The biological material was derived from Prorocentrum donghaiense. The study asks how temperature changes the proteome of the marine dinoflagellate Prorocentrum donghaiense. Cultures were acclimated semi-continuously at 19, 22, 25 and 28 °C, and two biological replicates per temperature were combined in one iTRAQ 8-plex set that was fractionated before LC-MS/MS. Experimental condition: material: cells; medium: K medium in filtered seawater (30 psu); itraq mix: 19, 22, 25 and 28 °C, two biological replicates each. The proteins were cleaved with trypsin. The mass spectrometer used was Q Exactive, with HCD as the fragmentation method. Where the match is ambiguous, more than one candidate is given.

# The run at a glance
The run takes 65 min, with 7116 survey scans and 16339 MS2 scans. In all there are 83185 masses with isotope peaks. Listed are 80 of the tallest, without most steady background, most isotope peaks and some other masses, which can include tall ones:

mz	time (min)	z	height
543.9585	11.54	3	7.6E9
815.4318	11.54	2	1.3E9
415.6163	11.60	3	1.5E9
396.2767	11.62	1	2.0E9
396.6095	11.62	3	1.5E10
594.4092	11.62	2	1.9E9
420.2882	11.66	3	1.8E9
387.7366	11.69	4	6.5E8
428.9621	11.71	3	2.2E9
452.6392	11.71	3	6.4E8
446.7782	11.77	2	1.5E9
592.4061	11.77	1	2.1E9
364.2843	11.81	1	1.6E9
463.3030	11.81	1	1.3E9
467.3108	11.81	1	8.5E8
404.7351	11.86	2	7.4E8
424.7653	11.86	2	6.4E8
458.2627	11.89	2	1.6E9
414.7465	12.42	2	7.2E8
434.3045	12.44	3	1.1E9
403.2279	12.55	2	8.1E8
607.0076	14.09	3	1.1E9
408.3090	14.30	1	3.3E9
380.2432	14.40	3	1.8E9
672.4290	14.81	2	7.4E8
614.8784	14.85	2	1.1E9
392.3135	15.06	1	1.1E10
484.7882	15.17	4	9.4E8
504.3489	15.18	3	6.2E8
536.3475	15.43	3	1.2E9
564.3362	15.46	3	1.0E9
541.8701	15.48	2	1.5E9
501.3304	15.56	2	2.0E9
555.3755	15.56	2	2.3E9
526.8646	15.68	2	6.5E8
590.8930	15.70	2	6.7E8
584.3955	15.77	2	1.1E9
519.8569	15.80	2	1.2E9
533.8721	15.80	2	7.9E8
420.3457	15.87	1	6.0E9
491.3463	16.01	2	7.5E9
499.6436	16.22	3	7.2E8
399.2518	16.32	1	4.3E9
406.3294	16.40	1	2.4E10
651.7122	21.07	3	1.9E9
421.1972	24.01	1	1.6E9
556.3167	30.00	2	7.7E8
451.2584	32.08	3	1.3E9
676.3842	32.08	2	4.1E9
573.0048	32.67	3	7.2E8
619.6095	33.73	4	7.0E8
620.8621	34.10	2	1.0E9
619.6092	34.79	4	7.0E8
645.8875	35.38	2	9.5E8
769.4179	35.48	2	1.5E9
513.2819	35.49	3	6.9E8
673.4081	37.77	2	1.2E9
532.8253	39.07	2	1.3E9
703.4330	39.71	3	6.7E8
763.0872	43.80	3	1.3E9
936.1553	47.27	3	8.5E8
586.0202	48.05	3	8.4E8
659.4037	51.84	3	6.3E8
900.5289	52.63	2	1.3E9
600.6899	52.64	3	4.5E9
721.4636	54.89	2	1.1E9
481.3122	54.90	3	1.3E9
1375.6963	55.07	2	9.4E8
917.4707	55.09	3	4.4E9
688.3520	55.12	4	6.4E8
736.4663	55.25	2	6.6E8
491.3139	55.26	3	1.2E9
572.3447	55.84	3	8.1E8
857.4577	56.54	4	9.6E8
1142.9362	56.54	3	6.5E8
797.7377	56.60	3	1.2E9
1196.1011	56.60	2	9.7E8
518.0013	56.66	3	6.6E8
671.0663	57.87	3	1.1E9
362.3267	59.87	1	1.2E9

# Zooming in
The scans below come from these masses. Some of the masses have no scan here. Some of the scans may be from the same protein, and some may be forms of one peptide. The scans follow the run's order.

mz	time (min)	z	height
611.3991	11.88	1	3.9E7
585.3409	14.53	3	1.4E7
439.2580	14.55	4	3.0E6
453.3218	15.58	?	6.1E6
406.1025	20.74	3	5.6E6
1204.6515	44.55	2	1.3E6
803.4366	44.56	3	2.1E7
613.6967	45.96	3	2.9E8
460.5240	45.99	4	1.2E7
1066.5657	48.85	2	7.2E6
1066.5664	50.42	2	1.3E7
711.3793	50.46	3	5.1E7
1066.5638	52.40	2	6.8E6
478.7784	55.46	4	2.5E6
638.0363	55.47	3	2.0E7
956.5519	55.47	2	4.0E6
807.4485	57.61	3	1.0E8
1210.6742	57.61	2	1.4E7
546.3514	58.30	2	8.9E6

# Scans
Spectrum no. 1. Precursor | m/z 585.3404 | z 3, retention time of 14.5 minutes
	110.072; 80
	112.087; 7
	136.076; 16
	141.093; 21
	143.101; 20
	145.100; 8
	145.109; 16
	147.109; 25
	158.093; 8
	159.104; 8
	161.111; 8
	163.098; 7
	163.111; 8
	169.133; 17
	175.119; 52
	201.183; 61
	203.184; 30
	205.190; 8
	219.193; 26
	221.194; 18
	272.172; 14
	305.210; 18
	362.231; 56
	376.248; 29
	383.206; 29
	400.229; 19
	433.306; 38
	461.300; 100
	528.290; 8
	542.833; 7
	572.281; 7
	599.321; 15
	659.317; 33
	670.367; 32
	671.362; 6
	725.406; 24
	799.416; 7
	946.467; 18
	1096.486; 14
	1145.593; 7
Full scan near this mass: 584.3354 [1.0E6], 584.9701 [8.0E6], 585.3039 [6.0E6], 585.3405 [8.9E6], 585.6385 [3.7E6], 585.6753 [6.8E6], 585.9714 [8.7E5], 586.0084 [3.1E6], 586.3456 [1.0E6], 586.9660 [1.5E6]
Fragment ions:
- y1 +R, 175.119
- y4 +PGA, 400.229
- y6 +GA, 528.290
- y7 +A, 599.321
- y8 +A, 670.367
- y9 +E, 799.416
- y10 +F, 946.467
- b1 +(itraq8)-A, 376.248
- b4++ +K(itraq8)FE, 542.833
- y1-NH3, 158.093
- y4-NH3, 383.206
- R-NH3 immonium, 112.087
- intact tag, 305.210
Ranked matches:
1. (itraq8)-AK(itraq8)FEAAGAPGAR (99%)

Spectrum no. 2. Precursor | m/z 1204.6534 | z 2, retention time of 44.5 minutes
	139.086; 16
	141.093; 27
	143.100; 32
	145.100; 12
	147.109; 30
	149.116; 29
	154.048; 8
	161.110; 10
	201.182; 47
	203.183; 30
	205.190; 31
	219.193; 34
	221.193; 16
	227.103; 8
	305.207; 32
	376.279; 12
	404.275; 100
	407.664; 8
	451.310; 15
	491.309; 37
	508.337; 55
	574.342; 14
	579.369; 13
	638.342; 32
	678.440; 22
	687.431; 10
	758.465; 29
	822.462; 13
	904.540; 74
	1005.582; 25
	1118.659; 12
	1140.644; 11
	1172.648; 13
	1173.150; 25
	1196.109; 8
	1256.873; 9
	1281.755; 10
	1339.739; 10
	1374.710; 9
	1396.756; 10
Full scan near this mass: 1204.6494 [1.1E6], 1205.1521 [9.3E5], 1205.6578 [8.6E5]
Fragment ions:
- y1 +K(itraq8), 451.310
- y2 +G, 508.337
- y3 +A, 579.369
- y4 +V, 678.440
- y6 +PE, 904.540
- y7 +T, 1005.582
- y8 +I, 1118.659
- b1 +(itraq8)-V, 404.275
- b2 +S, 491.309
- b3 +M(ox), 638.342
- b5 +LA, 822.462
- b3-CH4SO, 574.342
- b4-CH4SO, 687.431
- b5-CH4SO, 758.465
- a1, 376.279
- p-CH4SO++, 1172.648
- p-NH3++, 1196.109
- int PE, 227.103
- intact tag, 305.207
- p-CH4SO++ iso1, 1173.150
Ranked matches:
1. (itraq8)-VSM(ox)LATM(ox)GYITPEVAGK(itraq8) (99%)

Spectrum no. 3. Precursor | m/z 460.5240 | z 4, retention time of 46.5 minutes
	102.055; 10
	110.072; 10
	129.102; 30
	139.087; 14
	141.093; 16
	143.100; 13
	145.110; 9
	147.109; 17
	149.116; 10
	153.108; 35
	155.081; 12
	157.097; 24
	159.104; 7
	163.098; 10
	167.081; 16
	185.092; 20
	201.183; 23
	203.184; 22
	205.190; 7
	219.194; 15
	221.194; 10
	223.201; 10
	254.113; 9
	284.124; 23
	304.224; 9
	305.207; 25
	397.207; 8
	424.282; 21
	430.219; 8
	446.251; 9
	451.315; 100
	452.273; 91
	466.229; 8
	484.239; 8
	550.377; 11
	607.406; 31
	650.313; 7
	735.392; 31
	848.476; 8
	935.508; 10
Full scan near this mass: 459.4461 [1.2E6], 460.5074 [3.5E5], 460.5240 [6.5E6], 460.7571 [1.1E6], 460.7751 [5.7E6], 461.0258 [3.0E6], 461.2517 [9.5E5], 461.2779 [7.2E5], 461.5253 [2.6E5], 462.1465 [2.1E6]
Fragment ions:
- y1 +K(itraq8), 451.315
- y2 +V, 550.377
- y3 +G, 607.406
- b1 +(itraq8)-F, 452.273
- b4 +PGE, 735.392
- b5 +I, 848.476
- b6 +S, 935.508
- a1, 424.282
- int PGE, 284.124
- int PGEI, 397.207
- int PGEIS, 484.239
- E immonium, 102.055
Ranked matches:
1. (itraq8)-FPGEISPSLGVK(itraq8) (55%)
2. (itraq8)-FPGELSPSLGVK(itraq8) (40%)
Leucine and isoleucine cannot be told apart here.

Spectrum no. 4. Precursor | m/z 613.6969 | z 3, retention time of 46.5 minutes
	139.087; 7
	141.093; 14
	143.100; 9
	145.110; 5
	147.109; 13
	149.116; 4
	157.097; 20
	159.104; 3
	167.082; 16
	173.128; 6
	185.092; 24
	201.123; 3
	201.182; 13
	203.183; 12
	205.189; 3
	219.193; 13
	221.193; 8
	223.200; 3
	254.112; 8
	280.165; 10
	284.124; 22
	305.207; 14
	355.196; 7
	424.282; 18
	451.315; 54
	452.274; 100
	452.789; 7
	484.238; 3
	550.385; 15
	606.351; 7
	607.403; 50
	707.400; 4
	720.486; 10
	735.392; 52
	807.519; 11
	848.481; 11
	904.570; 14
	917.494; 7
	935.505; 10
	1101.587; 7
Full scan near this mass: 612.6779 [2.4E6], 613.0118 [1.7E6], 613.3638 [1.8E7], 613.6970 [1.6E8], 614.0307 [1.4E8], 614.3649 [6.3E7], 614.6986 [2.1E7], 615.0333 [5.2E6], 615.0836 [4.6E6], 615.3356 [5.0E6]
Fragment ions:
- y1 +K(itraq8), 451.315
- y2 +V, 550.385
- y3 +G, 607.403
- y4 +L, 720.486
- y5 +S, 807.519
- y6 +P, 904.570
- y6++, 452.789
- b1 +(itraq8)-F, 452.274
- b3 +PG, 606.351
- b4 +E, 735.392
- b5 +I, 848.481
- b6 +S, 935.505
- b6-H2O, 917.494
- b8-H2O, 1101.587
- a1, 424.282
- a4, 707.400
- int GV, 157.097
- int SP-H2O, 167.082
- int IS-CO, 173.128
- int SP, 185.092
- int IS, 201.123
- int PGE, 284.124
- int PSLG, 355.196
- int PGEIS, 484.238
Ranked matches:
1. (itraq8)-FPGEISPSLGVK(itraq8) (55%)
2. (itraq8)-FPGELSPSLGVK(itraq8) (40%)
Leucine and isoleucine cannot be told apart here.

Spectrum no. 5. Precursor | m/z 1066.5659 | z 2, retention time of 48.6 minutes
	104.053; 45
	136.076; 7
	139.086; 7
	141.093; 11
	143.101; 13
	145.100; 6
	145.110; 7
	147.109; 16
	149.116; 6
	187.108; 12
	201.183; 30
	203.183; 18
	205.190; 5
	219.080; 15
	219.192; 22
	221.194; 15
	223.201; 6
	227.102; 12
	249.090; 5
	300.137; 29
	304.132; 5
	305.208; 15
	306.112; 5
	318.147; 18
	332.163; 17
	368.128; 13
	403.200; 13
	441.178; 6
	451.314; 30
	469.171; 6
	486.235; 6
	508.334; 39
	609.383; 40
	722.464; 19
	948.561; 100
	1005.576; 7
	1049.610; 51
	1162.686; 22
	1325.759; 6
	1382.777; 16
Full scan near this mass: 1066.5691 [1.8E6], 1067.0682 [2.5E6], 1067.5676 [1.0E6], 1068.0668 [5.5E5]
Fragment ions:
- y1 +K(itraq8), 451.314
- y2 +G, 508.334
- y3 +T, 609.383
- y4 +I, 722.464
- y6 +PE, 948.561
- y7 +T, 1049.610
- y8 +I, 1162.686
- y9 +Y, 1325.759
- y10 +G, 1382.777
- b2 +VS, 187.108
- b3 +M, 318.147
- b3-H2O, 300.137
- int SM, 219.080
- int PE, 227.102
- int TM(ox), 249.090
- int TM(ox)G, 306.112
- int SML, 332.163
- int M(ox)GY, 368.128
- int SMLA, 403.200
- int TM(ox)GY, 469.171
- M immonium, 104.053
- Y immonium, 136.076
Ranked matches:
1. VSMLATM(ox)GYITPEITGK(itraq8) (80%)
2. VSMLATM(ox)GYITPELTGK(itraq8) (20%)
Leucine and isoleucine cannot be told apart here.

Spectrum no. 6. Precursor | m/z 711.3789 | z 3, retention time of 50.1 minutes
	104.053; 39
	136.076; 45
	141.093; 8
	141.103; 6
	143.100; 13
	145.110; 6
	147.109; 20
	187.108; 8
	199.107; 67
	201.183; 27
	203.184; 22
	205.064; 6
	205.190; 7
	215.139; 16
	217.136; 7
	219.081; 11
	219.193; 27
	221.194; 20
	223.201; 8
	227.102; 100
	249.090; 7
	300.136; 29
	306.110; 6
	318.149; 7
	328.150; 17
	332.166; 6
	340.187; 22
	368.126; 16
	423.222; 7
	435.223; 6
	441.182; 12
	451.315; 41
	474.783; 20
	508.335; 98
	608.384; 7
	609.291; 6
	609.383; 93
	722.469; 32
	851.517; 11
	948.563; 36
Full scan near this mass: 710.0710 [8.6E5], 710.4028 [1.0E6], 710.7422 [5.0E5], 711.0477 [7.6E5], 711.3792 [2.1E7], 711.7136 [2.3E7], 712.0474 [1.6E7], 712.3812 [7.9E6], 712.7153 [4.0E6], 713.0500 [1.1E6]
Fragment ions:
- y1 +K(itraq8), 451.315
- y2 +G, 508.335
- y3 +T, 609.383
- y4 +I, 722.469
- y5 +E, 851.517
- y6 +P, 948.563
- y6++, 474.783
- b2 +VS, 187.108
- b3 +M, 318.149
- b3-H2O, 300.136
- int TP, 199.107
- int M(ox)G, 205.064
- int IT, 215.139
- int SM, 219.081
- int PE, 227.102
- int TM(ox), 249.090
- int TM(ox)G, 306.110
- int TPE, 328.150
- int PEI, 340.187
- int M(ox)GY, 368.126
- int GYIT, 435.223
- M immonium, 104.053
- Y immonium, 136.076
Ranked matches:
1. VSMLATM(ox)GYITPEITGK(itraq8) (80%)
2. VSMLATM(ox)GYITPELTGK(itraq8) (20%)
Leucine and isoleucine cannot be told apart here.

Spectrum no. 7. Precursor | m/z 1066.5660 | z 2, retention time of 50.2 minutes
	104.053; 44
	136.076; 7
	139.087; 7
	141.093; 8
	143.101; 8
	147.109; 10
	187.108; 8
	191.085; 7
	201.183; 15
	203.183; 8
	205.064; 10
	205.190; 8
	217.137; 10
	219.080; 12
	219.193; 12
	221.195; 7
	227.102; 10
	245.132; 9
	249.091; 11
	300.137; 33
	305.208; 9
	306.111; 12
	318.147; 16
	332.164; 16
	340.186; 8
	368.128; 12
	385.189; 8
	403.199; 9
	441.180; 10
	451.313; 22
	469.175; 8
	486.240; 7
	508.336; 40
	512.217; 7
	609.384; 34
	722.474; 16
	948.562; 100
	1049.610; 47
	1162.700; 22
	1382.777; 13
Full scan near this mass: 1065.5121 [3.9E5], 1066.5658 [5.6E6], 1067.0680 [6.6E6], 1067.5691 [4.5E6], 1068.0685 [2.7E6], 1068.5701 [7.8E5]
Fragment ions:
- y1 +K(itraq8), 451.313
- y2 +G, 508.336
- y3 +T, 609.384
- y4 +I, 722.474
- y6 +PE, 948.562
- y7 +T, 1049.610
- y8 +I, 1162.700
- y10 +GY, 1382.777
- b2 +VS, 187.108
- b3 +M, 318.147
- b3-H2O, 300.137
- int SM-CO, 191.085
- int M(ox)G, 205.064
- int ML-CO, 217.137
- int SM, 219.080
- int PE, 227.102
- int ML, 245.132
- int TM(ox), 249.091
- int TM(ox)G, 306.111
- int SML, 332.164
- int PEI, 340.186
- int M(ox)GY, 368.128
- int SMLA, 403.199
- int TM(ox)GY, 469.175
- M immonium, 104.053
- Y immonium, 136.076
Ranked matches:
1. VSMLATM(ox)GYITPEITGK(itraq8) (80%)
2. VSMLATM(ox)GYITPELTGK(itraq8) (20%)
Leucine and isoleucine cannot be told apart here.

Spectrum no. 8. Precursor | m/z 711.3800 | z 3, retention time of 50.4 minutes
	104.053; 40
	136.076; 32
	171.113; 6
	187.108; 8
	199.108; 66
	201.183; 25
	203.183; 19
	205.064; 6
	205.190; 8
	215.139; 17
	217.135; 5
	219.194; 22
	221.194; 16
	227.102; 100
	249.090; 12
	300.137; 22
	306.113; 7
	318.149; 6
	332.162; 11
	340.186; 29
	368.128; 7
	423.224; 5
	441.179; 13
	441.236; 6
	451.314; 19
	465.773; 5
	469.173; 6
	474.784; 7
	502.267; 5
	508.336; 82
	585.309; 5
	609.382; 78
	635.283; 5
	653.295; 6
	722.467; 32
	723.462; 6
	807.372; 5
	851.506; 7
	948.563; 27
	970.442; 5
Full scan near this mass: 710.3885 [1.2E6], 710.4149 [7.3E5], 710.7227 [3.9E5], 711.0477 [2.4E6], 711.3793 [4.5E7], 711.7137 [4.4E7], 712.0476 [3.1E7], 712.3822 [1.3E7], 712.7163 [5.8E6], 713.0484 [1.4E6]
Fragment ions:
- y1 +K(itraq8), 451.314
- y2 +G, 508.336
- y3 +T, 609.382
- y4 +I, 722.467
- y5 +E, 851.506
- y6 +P, 948.563
- y6++, 474.784
- b2 +VS, 187.108
- b3 +M, 318.149
- b5 +LA, 502.267
- b8 +TM(ox)G, 807.372
- b9 +Y, 970.442
- y6-H2O++, 465.773
- b3-H2O, 300.137
- b6-H2O, 585.309
- int TP-CO, 171.113
- int TP, 199.108
- int M(ox)G, 205.064
- int IT, 215.139
- int PE, 227.102
- int TM(ox), 249.090
- int SML, 332.162
- int PEI, 340.186
- int M(ox)GY, 368.128
- int ITPE, 441.236
- int TM(ox)GY, 469.173
- M immonium, 104.053
- Y immonium, 136.076
Ranked matches:
1. VSMLATM(ox)GYITPEITGK(itraq8) (80%)
2. VSMLATM(ox)GYITPELTGK(itraq8) (20%)
Leucine and isoleucine cannot be told apart here.

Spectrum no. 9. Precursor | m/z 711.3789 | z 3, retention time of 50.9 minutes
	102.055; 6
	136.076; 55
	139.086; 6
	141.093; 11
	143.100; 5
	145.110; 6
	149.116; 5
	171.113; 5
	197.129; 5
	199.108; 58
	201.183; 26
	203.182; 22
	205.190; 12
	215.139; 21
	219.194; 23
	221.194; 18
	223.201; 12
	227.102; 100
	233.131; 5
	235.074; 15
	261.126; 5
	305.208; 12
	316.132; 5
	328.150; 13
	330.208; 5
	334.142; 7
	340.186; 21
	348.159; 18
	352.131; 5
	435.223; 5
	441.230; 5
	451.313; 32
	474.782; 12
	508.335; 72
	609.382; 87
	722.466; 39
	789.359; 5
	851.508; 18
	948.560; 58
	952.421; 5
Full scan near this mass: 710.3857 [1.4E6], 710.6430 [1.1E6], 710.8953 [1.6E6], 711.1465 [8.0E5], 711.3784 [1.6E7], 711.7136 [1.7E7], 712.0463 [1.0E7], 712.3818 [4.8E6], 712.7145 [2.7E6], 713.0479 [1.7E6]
Fragment ions:
- y1 +K(itraq8), 451.313
- y2 +G, 508.335
- y3 +T, 609.382
- y4 +I, 722.466
- y5 +E, 851.508
- y6 +P, 948.560
- y6++, 474.782
- b3 +VSM(ox), 334.142
- b3-H2O, 316.132
- b8-H2O, 789.359
- b9-H2O, 952.421
- int TP-CO, 171.113
- int IT-H2O, 197.129
- int TP, 199.108
- int IT, 215.139
- int PE, 227.102
- int M(ox)L-CO, 233.131
- int SM(ox), 235.074
- int M(ox)L, 261.126
- int TPE, 328.150
- int PEI, 340.186
- int SM(ox)L, 348.159
- int MGY, 352.131
- int GYIT, 435.223
- int ITPE, 441.230
- E immonium, 102.055
- Y immonium, 136.076
- intact tag, 305.208
Ranked matches:
1. VSM(ox)LATMGYITPEITGK(itraq8) (70%)
2. VSM(ox)LATMGYITPELTGK(itraq8) (15%)
Leucine and isoleucine cannot be told apart here.

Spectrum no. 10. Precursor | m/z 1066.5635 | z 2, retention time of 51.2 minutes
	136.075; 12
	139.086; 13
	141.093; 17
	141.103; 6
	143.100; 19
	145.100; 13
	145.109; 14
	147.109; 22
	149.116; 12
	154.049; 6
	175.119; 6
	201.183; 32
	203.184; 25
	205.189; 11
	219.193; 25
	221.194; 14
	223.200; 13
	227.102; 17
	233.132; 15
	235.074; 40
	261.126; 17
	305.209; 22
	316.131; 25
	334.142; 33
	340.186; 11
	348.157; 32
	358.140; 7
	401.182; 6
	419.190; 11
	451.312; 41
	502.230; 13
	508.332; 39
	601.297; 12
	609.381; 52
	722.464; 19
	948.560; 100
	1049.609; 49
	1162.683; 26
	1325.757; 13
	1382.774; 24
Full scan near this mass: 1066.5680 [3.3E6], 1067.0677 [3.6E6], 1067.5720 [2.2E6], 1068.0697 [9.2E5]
Fragment ions:
- y1 +K(itraq8), 451.312
- y2 +G, 508.332
- y3 +T, 609.381
- y4 +I, 722.464
- y6 +PE, 948.560
- y7 +T, 1049.609
- y8 +I, 1162.683
- y9 +Y, 1325.757
- y10 +G, 1382.774
- b3 +VSM(ox), 334.142
- b3-H2O, 316.131
- b6-H2O, 601.297
- int PE, 227.102
- int M(ox)L-CO, 233.132
- int SM(ox), 235.074
- int M(ox)L, 261.126
- int PEI, 340.186
- int SM(ox)L, 348.157
- int SM(ox)LA, 419.190
- Y immonium, 136.075
- intact tag, 305.209
Ranked matches:
1. VSM(ox)LATMGYITPEITGK(itraq8) (80%)
2. VSM(ox)LATMGYITPELTGK(itraq8) (20%)
Leucine and isoleucine cannot be told apart here.

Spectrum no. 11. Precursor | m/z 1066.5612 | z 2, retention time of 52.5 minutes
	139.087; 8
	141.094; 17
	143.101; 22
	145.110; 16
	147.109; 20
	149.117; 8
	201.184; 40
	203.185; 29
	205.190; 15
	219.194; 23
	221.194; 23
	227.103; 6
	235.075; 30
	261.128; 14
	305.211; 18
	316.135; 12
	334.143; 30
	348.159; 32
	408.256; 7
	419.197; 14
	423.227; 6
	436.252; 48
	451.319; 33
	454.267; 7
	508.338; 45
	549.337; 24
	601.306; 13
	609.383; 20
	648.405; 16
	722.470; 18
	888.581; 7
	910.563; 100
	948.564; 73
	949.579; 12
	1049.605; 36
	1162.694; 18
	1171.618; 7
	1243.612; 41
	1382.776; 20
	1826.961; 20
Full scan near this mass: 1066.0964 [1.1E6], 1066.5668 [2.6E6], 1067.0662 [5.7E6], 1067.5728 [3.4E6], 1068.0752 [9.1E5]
Fragment ions:
- y1 +K(itraq8), 451.319
- y2 +G, 508.338
- y3 +T, 609.383
- y4 +I, 722.470
- y6 +PE, 948.564
- y7 +T, 1049.605
- y8 +I, 1162.694
- y10 +GY, 1382.776
- b3 +VSM(ox), 334.143
- b3-H2O, 316.135
- b5-CH4SO, 454.267
- b6-H2O, 601.306
- int SM(ox)L, 348.159
- int SM(ox)LA, 419.197
- intact tag, 305.211
Ranked matches:
1. VSM(ox)LATMGYITPEITGK(itraq8) (80%)
2. VSM(ox)LATMGYITPELTGK(itraq8) (20%)
Leucine and isoleucine cannot be told apart here.

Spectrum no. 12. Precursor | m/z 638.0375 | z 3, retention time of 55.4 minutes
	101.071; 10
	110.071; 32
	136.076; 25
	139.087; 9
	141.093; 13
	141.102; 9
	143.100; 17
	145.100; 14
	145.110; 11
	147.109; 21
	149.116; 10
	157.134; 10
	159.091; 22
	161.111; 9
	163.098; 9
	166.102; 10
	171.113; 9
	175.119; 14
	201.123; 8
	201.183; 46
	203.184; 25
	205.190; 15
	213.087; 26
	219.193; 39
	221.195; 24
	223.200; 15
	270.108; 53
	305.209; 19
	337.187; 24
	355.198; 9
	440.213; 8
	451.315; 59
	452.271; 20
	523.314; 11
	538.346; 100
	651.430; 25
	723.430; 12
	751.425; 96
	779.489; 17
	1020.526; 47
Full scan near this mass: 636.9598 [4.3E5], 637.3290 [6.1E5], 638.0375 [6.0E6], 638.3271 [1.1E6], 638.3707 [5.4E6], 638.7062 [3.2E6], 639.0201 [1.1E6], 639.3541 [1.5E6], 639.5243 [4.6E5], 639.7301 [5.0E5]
Fragment ions:
- y1 +K(itraq8), 451.315
- y2 +S, 538.346
- y3 +I, 651.430
- y5 +GA, 779.489
- b2 +(itraq8)-FA, 523.314
- b4 +DI, 751.425
- b7 +PN(deam)G, 1020.526
- a4, 723.430
- int PN(deam)G, 270.108
- int PN(deam)GLG, 440.213
- intact tag, 305.209
Ranked matches:
1. (itraq8)-FADIPN(deam)GLGAISK(itraq8) (95%)

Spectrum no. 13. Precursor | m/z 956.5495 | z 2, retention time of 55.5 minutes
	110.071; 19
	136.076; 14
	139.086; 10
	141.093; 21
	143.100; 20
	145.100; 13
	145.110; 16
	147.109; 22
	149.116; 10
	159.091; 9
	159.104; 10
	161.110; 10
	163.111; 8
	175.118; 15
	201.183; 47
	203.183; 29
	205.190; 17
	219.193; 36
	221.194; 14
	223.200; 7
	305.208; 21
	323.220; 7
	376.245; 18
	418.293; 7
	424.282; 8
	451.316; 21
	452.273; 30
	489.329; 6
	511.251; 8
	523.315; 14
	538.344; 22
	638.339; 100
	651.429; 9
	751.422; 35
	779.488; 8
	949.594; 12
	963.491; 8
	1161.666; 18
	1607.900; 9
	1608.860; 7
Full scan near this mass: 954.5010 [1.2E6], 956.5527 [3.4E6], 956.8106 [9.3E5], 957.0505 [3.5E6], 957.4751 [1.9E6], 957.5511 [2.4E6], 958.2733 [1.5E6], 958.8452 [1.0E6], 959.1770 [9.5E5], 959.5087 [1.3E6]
Same neutral mass as scan 12, in a different charge state and at about the same time. The peaks in common include scan 12's b2, b4, y1, y2, y3 and y5.
Fragment ions:
- y1 +K(itraq8), 451.316
- y2 +S, 538.344
- y3 +I, 651.429
- y5 +GA, 779.488
- y7 +GL, 949.594
- y9 +PN(deam), 1161.666
- b1 +(itraq8)-F, 452.273
- b2 +A, 523.315
- b3 +D, 638.339
- b4 +I, 751.422
- b6 +PN(deam), 963.491
- a1, 424.282
- intact tag, 305.208
Ranked matches:
1. (itraq8)-FADIPN(deam)GLGAISK(itraq8) (98%)

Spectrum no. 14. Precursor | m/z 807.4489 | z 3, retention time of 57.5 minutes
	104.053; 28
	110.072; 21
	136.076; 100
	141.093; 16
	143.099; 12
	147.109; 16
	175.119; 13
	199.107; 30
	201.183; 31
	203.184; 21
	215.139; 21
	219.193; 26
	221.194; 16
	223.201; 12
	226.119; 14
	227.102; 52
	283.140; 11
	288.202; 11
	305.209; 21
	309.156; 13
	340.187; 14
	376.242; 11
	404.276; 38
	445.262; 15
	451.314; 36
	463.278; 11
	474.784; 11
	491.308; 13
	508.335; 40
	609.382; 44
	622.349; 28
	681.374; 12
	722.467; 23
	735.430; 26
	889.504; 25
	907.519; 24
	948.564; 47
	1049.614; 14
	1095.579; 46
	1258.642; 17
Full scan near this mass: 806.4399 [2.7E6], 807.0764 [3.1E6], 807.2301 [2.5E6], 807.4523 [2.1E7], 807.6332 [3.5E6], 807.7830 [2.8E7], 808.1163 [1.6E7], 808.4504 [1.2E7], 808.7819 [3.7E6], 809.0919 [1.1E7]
Fragment ions:
- y1 +K(itraq8), 451.314
- y2 +G, 508.335
- y3 +T, 609.382
- y4 +I, 722.467
- y6 +PE, 948.564
- y6++, 474.784
- y7 +T, 1049.614
- b1 +(itraq8)-V, 404.276
- b2 +S, 491.308
- b3 +M, 622.349
- b4 +L, 735.430
- b6 +AT, 907.519
- b8 +MG, 1095.579
- b9 +Y, 1258.642
- b6-H2O, 889.504
- int TP, 199.107
- int IT, 215.139
- int PE, 227.102
- int PEI, 340.187
- M immonium, 104.053
- Y immonium, 136.076
- intact tag, 305.209
Ranked matches:
1. (itraq8)-VSMLATMGYITPEITGK(itraq8) (65%)
2. (itraq8)-VSMLATMGYITPELTGK(itraq8) (30%)
Leucine and isoleucine cannot be told apart here.

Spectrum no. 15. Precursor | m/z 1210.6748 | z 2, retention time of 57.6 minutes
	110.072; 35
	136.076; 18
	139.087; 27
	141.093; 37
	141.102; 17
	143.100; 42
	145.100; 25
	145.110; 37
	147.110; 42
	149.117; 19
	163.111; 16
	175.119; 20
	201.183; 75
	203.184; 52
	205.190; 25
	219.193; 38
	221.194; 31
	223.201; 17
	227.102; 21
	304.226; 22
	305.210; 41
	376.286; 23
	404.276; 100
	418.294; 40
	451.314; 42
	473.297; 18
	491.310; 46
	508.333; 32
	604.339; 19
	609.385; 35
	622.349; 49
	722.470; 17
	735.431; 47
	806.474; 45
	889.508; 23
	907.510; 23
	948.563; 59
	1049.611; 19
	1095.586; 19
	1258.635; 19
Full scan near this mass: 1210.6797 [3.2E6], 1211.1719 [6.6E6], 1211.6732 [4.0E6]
Fragment ions:
- y1 +K(itraq8), 451.314
- y2 +G, 508.333
- y3 +T, 609.385
- y4 +I, 722.470
- y6 +PE, 948.563
- y7 +T, 1049.611
- b1 +(itraq8)-V, 404.276
- b2 +S, 491.310
- b3 +M, 622.349
- b4 +L, 735.431
- b5 +A, 806.474
- b6 +T, 907.510
- b8 +MG, 1095.586
- b9 +Y, 1258.635
- b2-H2O, 473.297
- b3-H2O, 604.339
- b6-H2O, 889.508
- a1, 376.286
- int PE, 227.102
- Y immonium, 136.076
- intact tag, 305.210
Ranked matches:
1. (itraq8)-VSMLATMGYITPEITGK(itraq8) (65%)
2. (itraq8)-VSMLATMGYITPELTGK(itraq8) (30%)
Leucine and isoleucine cannot be told apart here.

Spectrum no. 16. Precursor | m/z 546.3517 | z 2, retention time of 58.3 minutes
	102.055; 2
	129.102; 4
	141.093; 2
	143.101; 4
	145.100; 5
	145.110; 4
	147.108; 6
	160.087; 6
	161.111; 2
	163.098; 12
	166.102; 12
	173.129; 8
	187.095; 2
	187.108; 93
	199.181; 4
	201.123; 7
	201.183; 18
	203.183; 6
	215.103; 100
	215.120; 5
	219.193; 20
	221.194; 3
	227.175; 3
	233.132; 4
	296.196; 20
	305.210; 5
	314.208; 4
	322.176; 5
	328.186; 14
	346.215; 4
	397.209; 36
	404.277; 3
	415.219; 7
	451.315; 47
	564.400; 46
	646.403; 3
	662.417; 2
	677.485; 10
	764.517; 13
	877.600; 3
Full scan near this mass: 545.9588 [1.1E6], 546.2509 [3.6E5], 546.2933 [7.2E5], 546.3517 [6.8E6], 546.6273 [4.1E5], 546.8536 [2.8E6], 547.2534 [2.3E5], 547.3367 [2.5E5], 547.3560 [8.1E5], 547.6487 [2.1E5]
Fragment ions:
- y1 +K(itraq8), 451.315
- y2 +L, 564.400
- y3 +L, 677.485
- y4 +S, 764.517
- b3 +(ac)-LTA, 328.186
- b4 +S, 415.219
- b4-H2O, 397.209
- int SLL-H2O, 296.196
- int SLL, 314.208
- intact tag, 305.210
Ranked matches:
1. (ac)-LTASLLK(itraq8) (65%)

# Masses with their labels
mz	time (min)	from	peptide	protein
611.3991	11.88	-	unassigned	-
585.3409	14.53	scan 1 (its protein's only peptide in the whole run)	(itraq8)-AK(itraq8)FEAAGAPGAR	Superoxide dismutase [Fe] (A0ABN9RYX8) (rests on one peptide)
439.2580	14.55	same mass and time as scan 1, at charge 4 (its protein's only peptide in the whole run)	(itraq8)-AK(itraq8)FEAAGAPGAR	Superoxide dismutase [Fe] (A0ABN9RYX8) (rests on one peptide)
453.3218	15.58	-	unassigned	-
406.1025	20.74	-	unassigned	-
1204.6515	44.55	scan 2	(itraq8)-VSM(ox)LATM(ox)GYITPEVAGK(itraq8)	Uncharacterized protein (A0ABN9R5W7)
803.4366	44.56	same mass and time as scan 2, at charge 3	(itraq8)-VSM(ox)LATM(ox)GYITPEVAGK(itraq8)	Uncharacterized protein (A0ABN9R5W7)
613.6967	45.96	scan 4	(itraq8)-FPGEISPSLGVK(itraq8) (I or L uncertain)	Uncharacterized protein (A0ABN9R5W7)
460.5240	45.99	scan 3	(itraq8)-FPGEISPSLGVK(itraq8) (I or L uncertain)	Uncharacterized protein (A0ABN9R5W7)
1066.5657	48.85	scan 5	VSMLATM(ox)GYITPEITGK(itraq8) (I or L uncertain)	Uncharacterized protein (A0ABN9R5W7)
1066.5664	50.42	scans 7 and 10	VSM(ox)LATMGYITPEITGK(itraq8) (I or L uncertain)	Uncharacterized protein (A0ABN9R5W7)
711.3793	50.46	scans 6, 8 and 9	VSMLATM(ox)GYITPEITGK(itraq8) (I or L uncertain)	Uncharacterized protein (A0ABN9R5W7)
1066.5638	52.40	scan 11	VSM(ox)LATMGYITPEITGK(itraq8) (I or L uncertain)	Uncharacterized protein (A0ABN9R5W7)
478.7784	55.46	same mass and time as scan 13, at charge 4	(itraq8)-FADIPN(deam)GLGAISK(itraq8)	Uncharacterized protein (A0ABN9R5W7)
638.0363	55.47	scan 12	(itraq8)-FADIPN(deam)GLGAISK(itraq8)	Uncharacterized protein (A0ABN9R5W7)
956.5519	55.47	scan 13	(itraq8)-FADIPN(deam)GLGAISK(itraq8)	Uncharacterized protein (A0ABN9R5W7)
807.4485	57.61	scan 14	(itraq8)-VSMLATMGYITPEITGK(itraq8) (I or L uncertain)	Uncharacterized protein (A0ABN9R5W7)
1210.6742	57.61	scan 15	(itraq8)-VSMLATMGYITPEITGK(itraq8) (I or L uncertain)	Uncharacterized protein (A0ABN9R5W7)
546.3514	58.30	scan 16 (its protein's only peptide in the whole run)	(ac)-LTASLLK(itraq8) (uncertain)	Uncharacterized protein (A0ABN9PKM3), if the peptide is right (rests on one peptide)

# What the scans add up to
- Scans 2, 3, 4, 5, 6, 7, 8, 9, 10, 11, 12, 13, 14 and 15: 4 peptides of Uncharacterized protein (PCOR1329_LOCUS16203, A0ABN9R5W7, Prorocentrum cordatum). These scans cover residues 143-159, 172-184, 506-517 and 665-681 of its 1683 residues.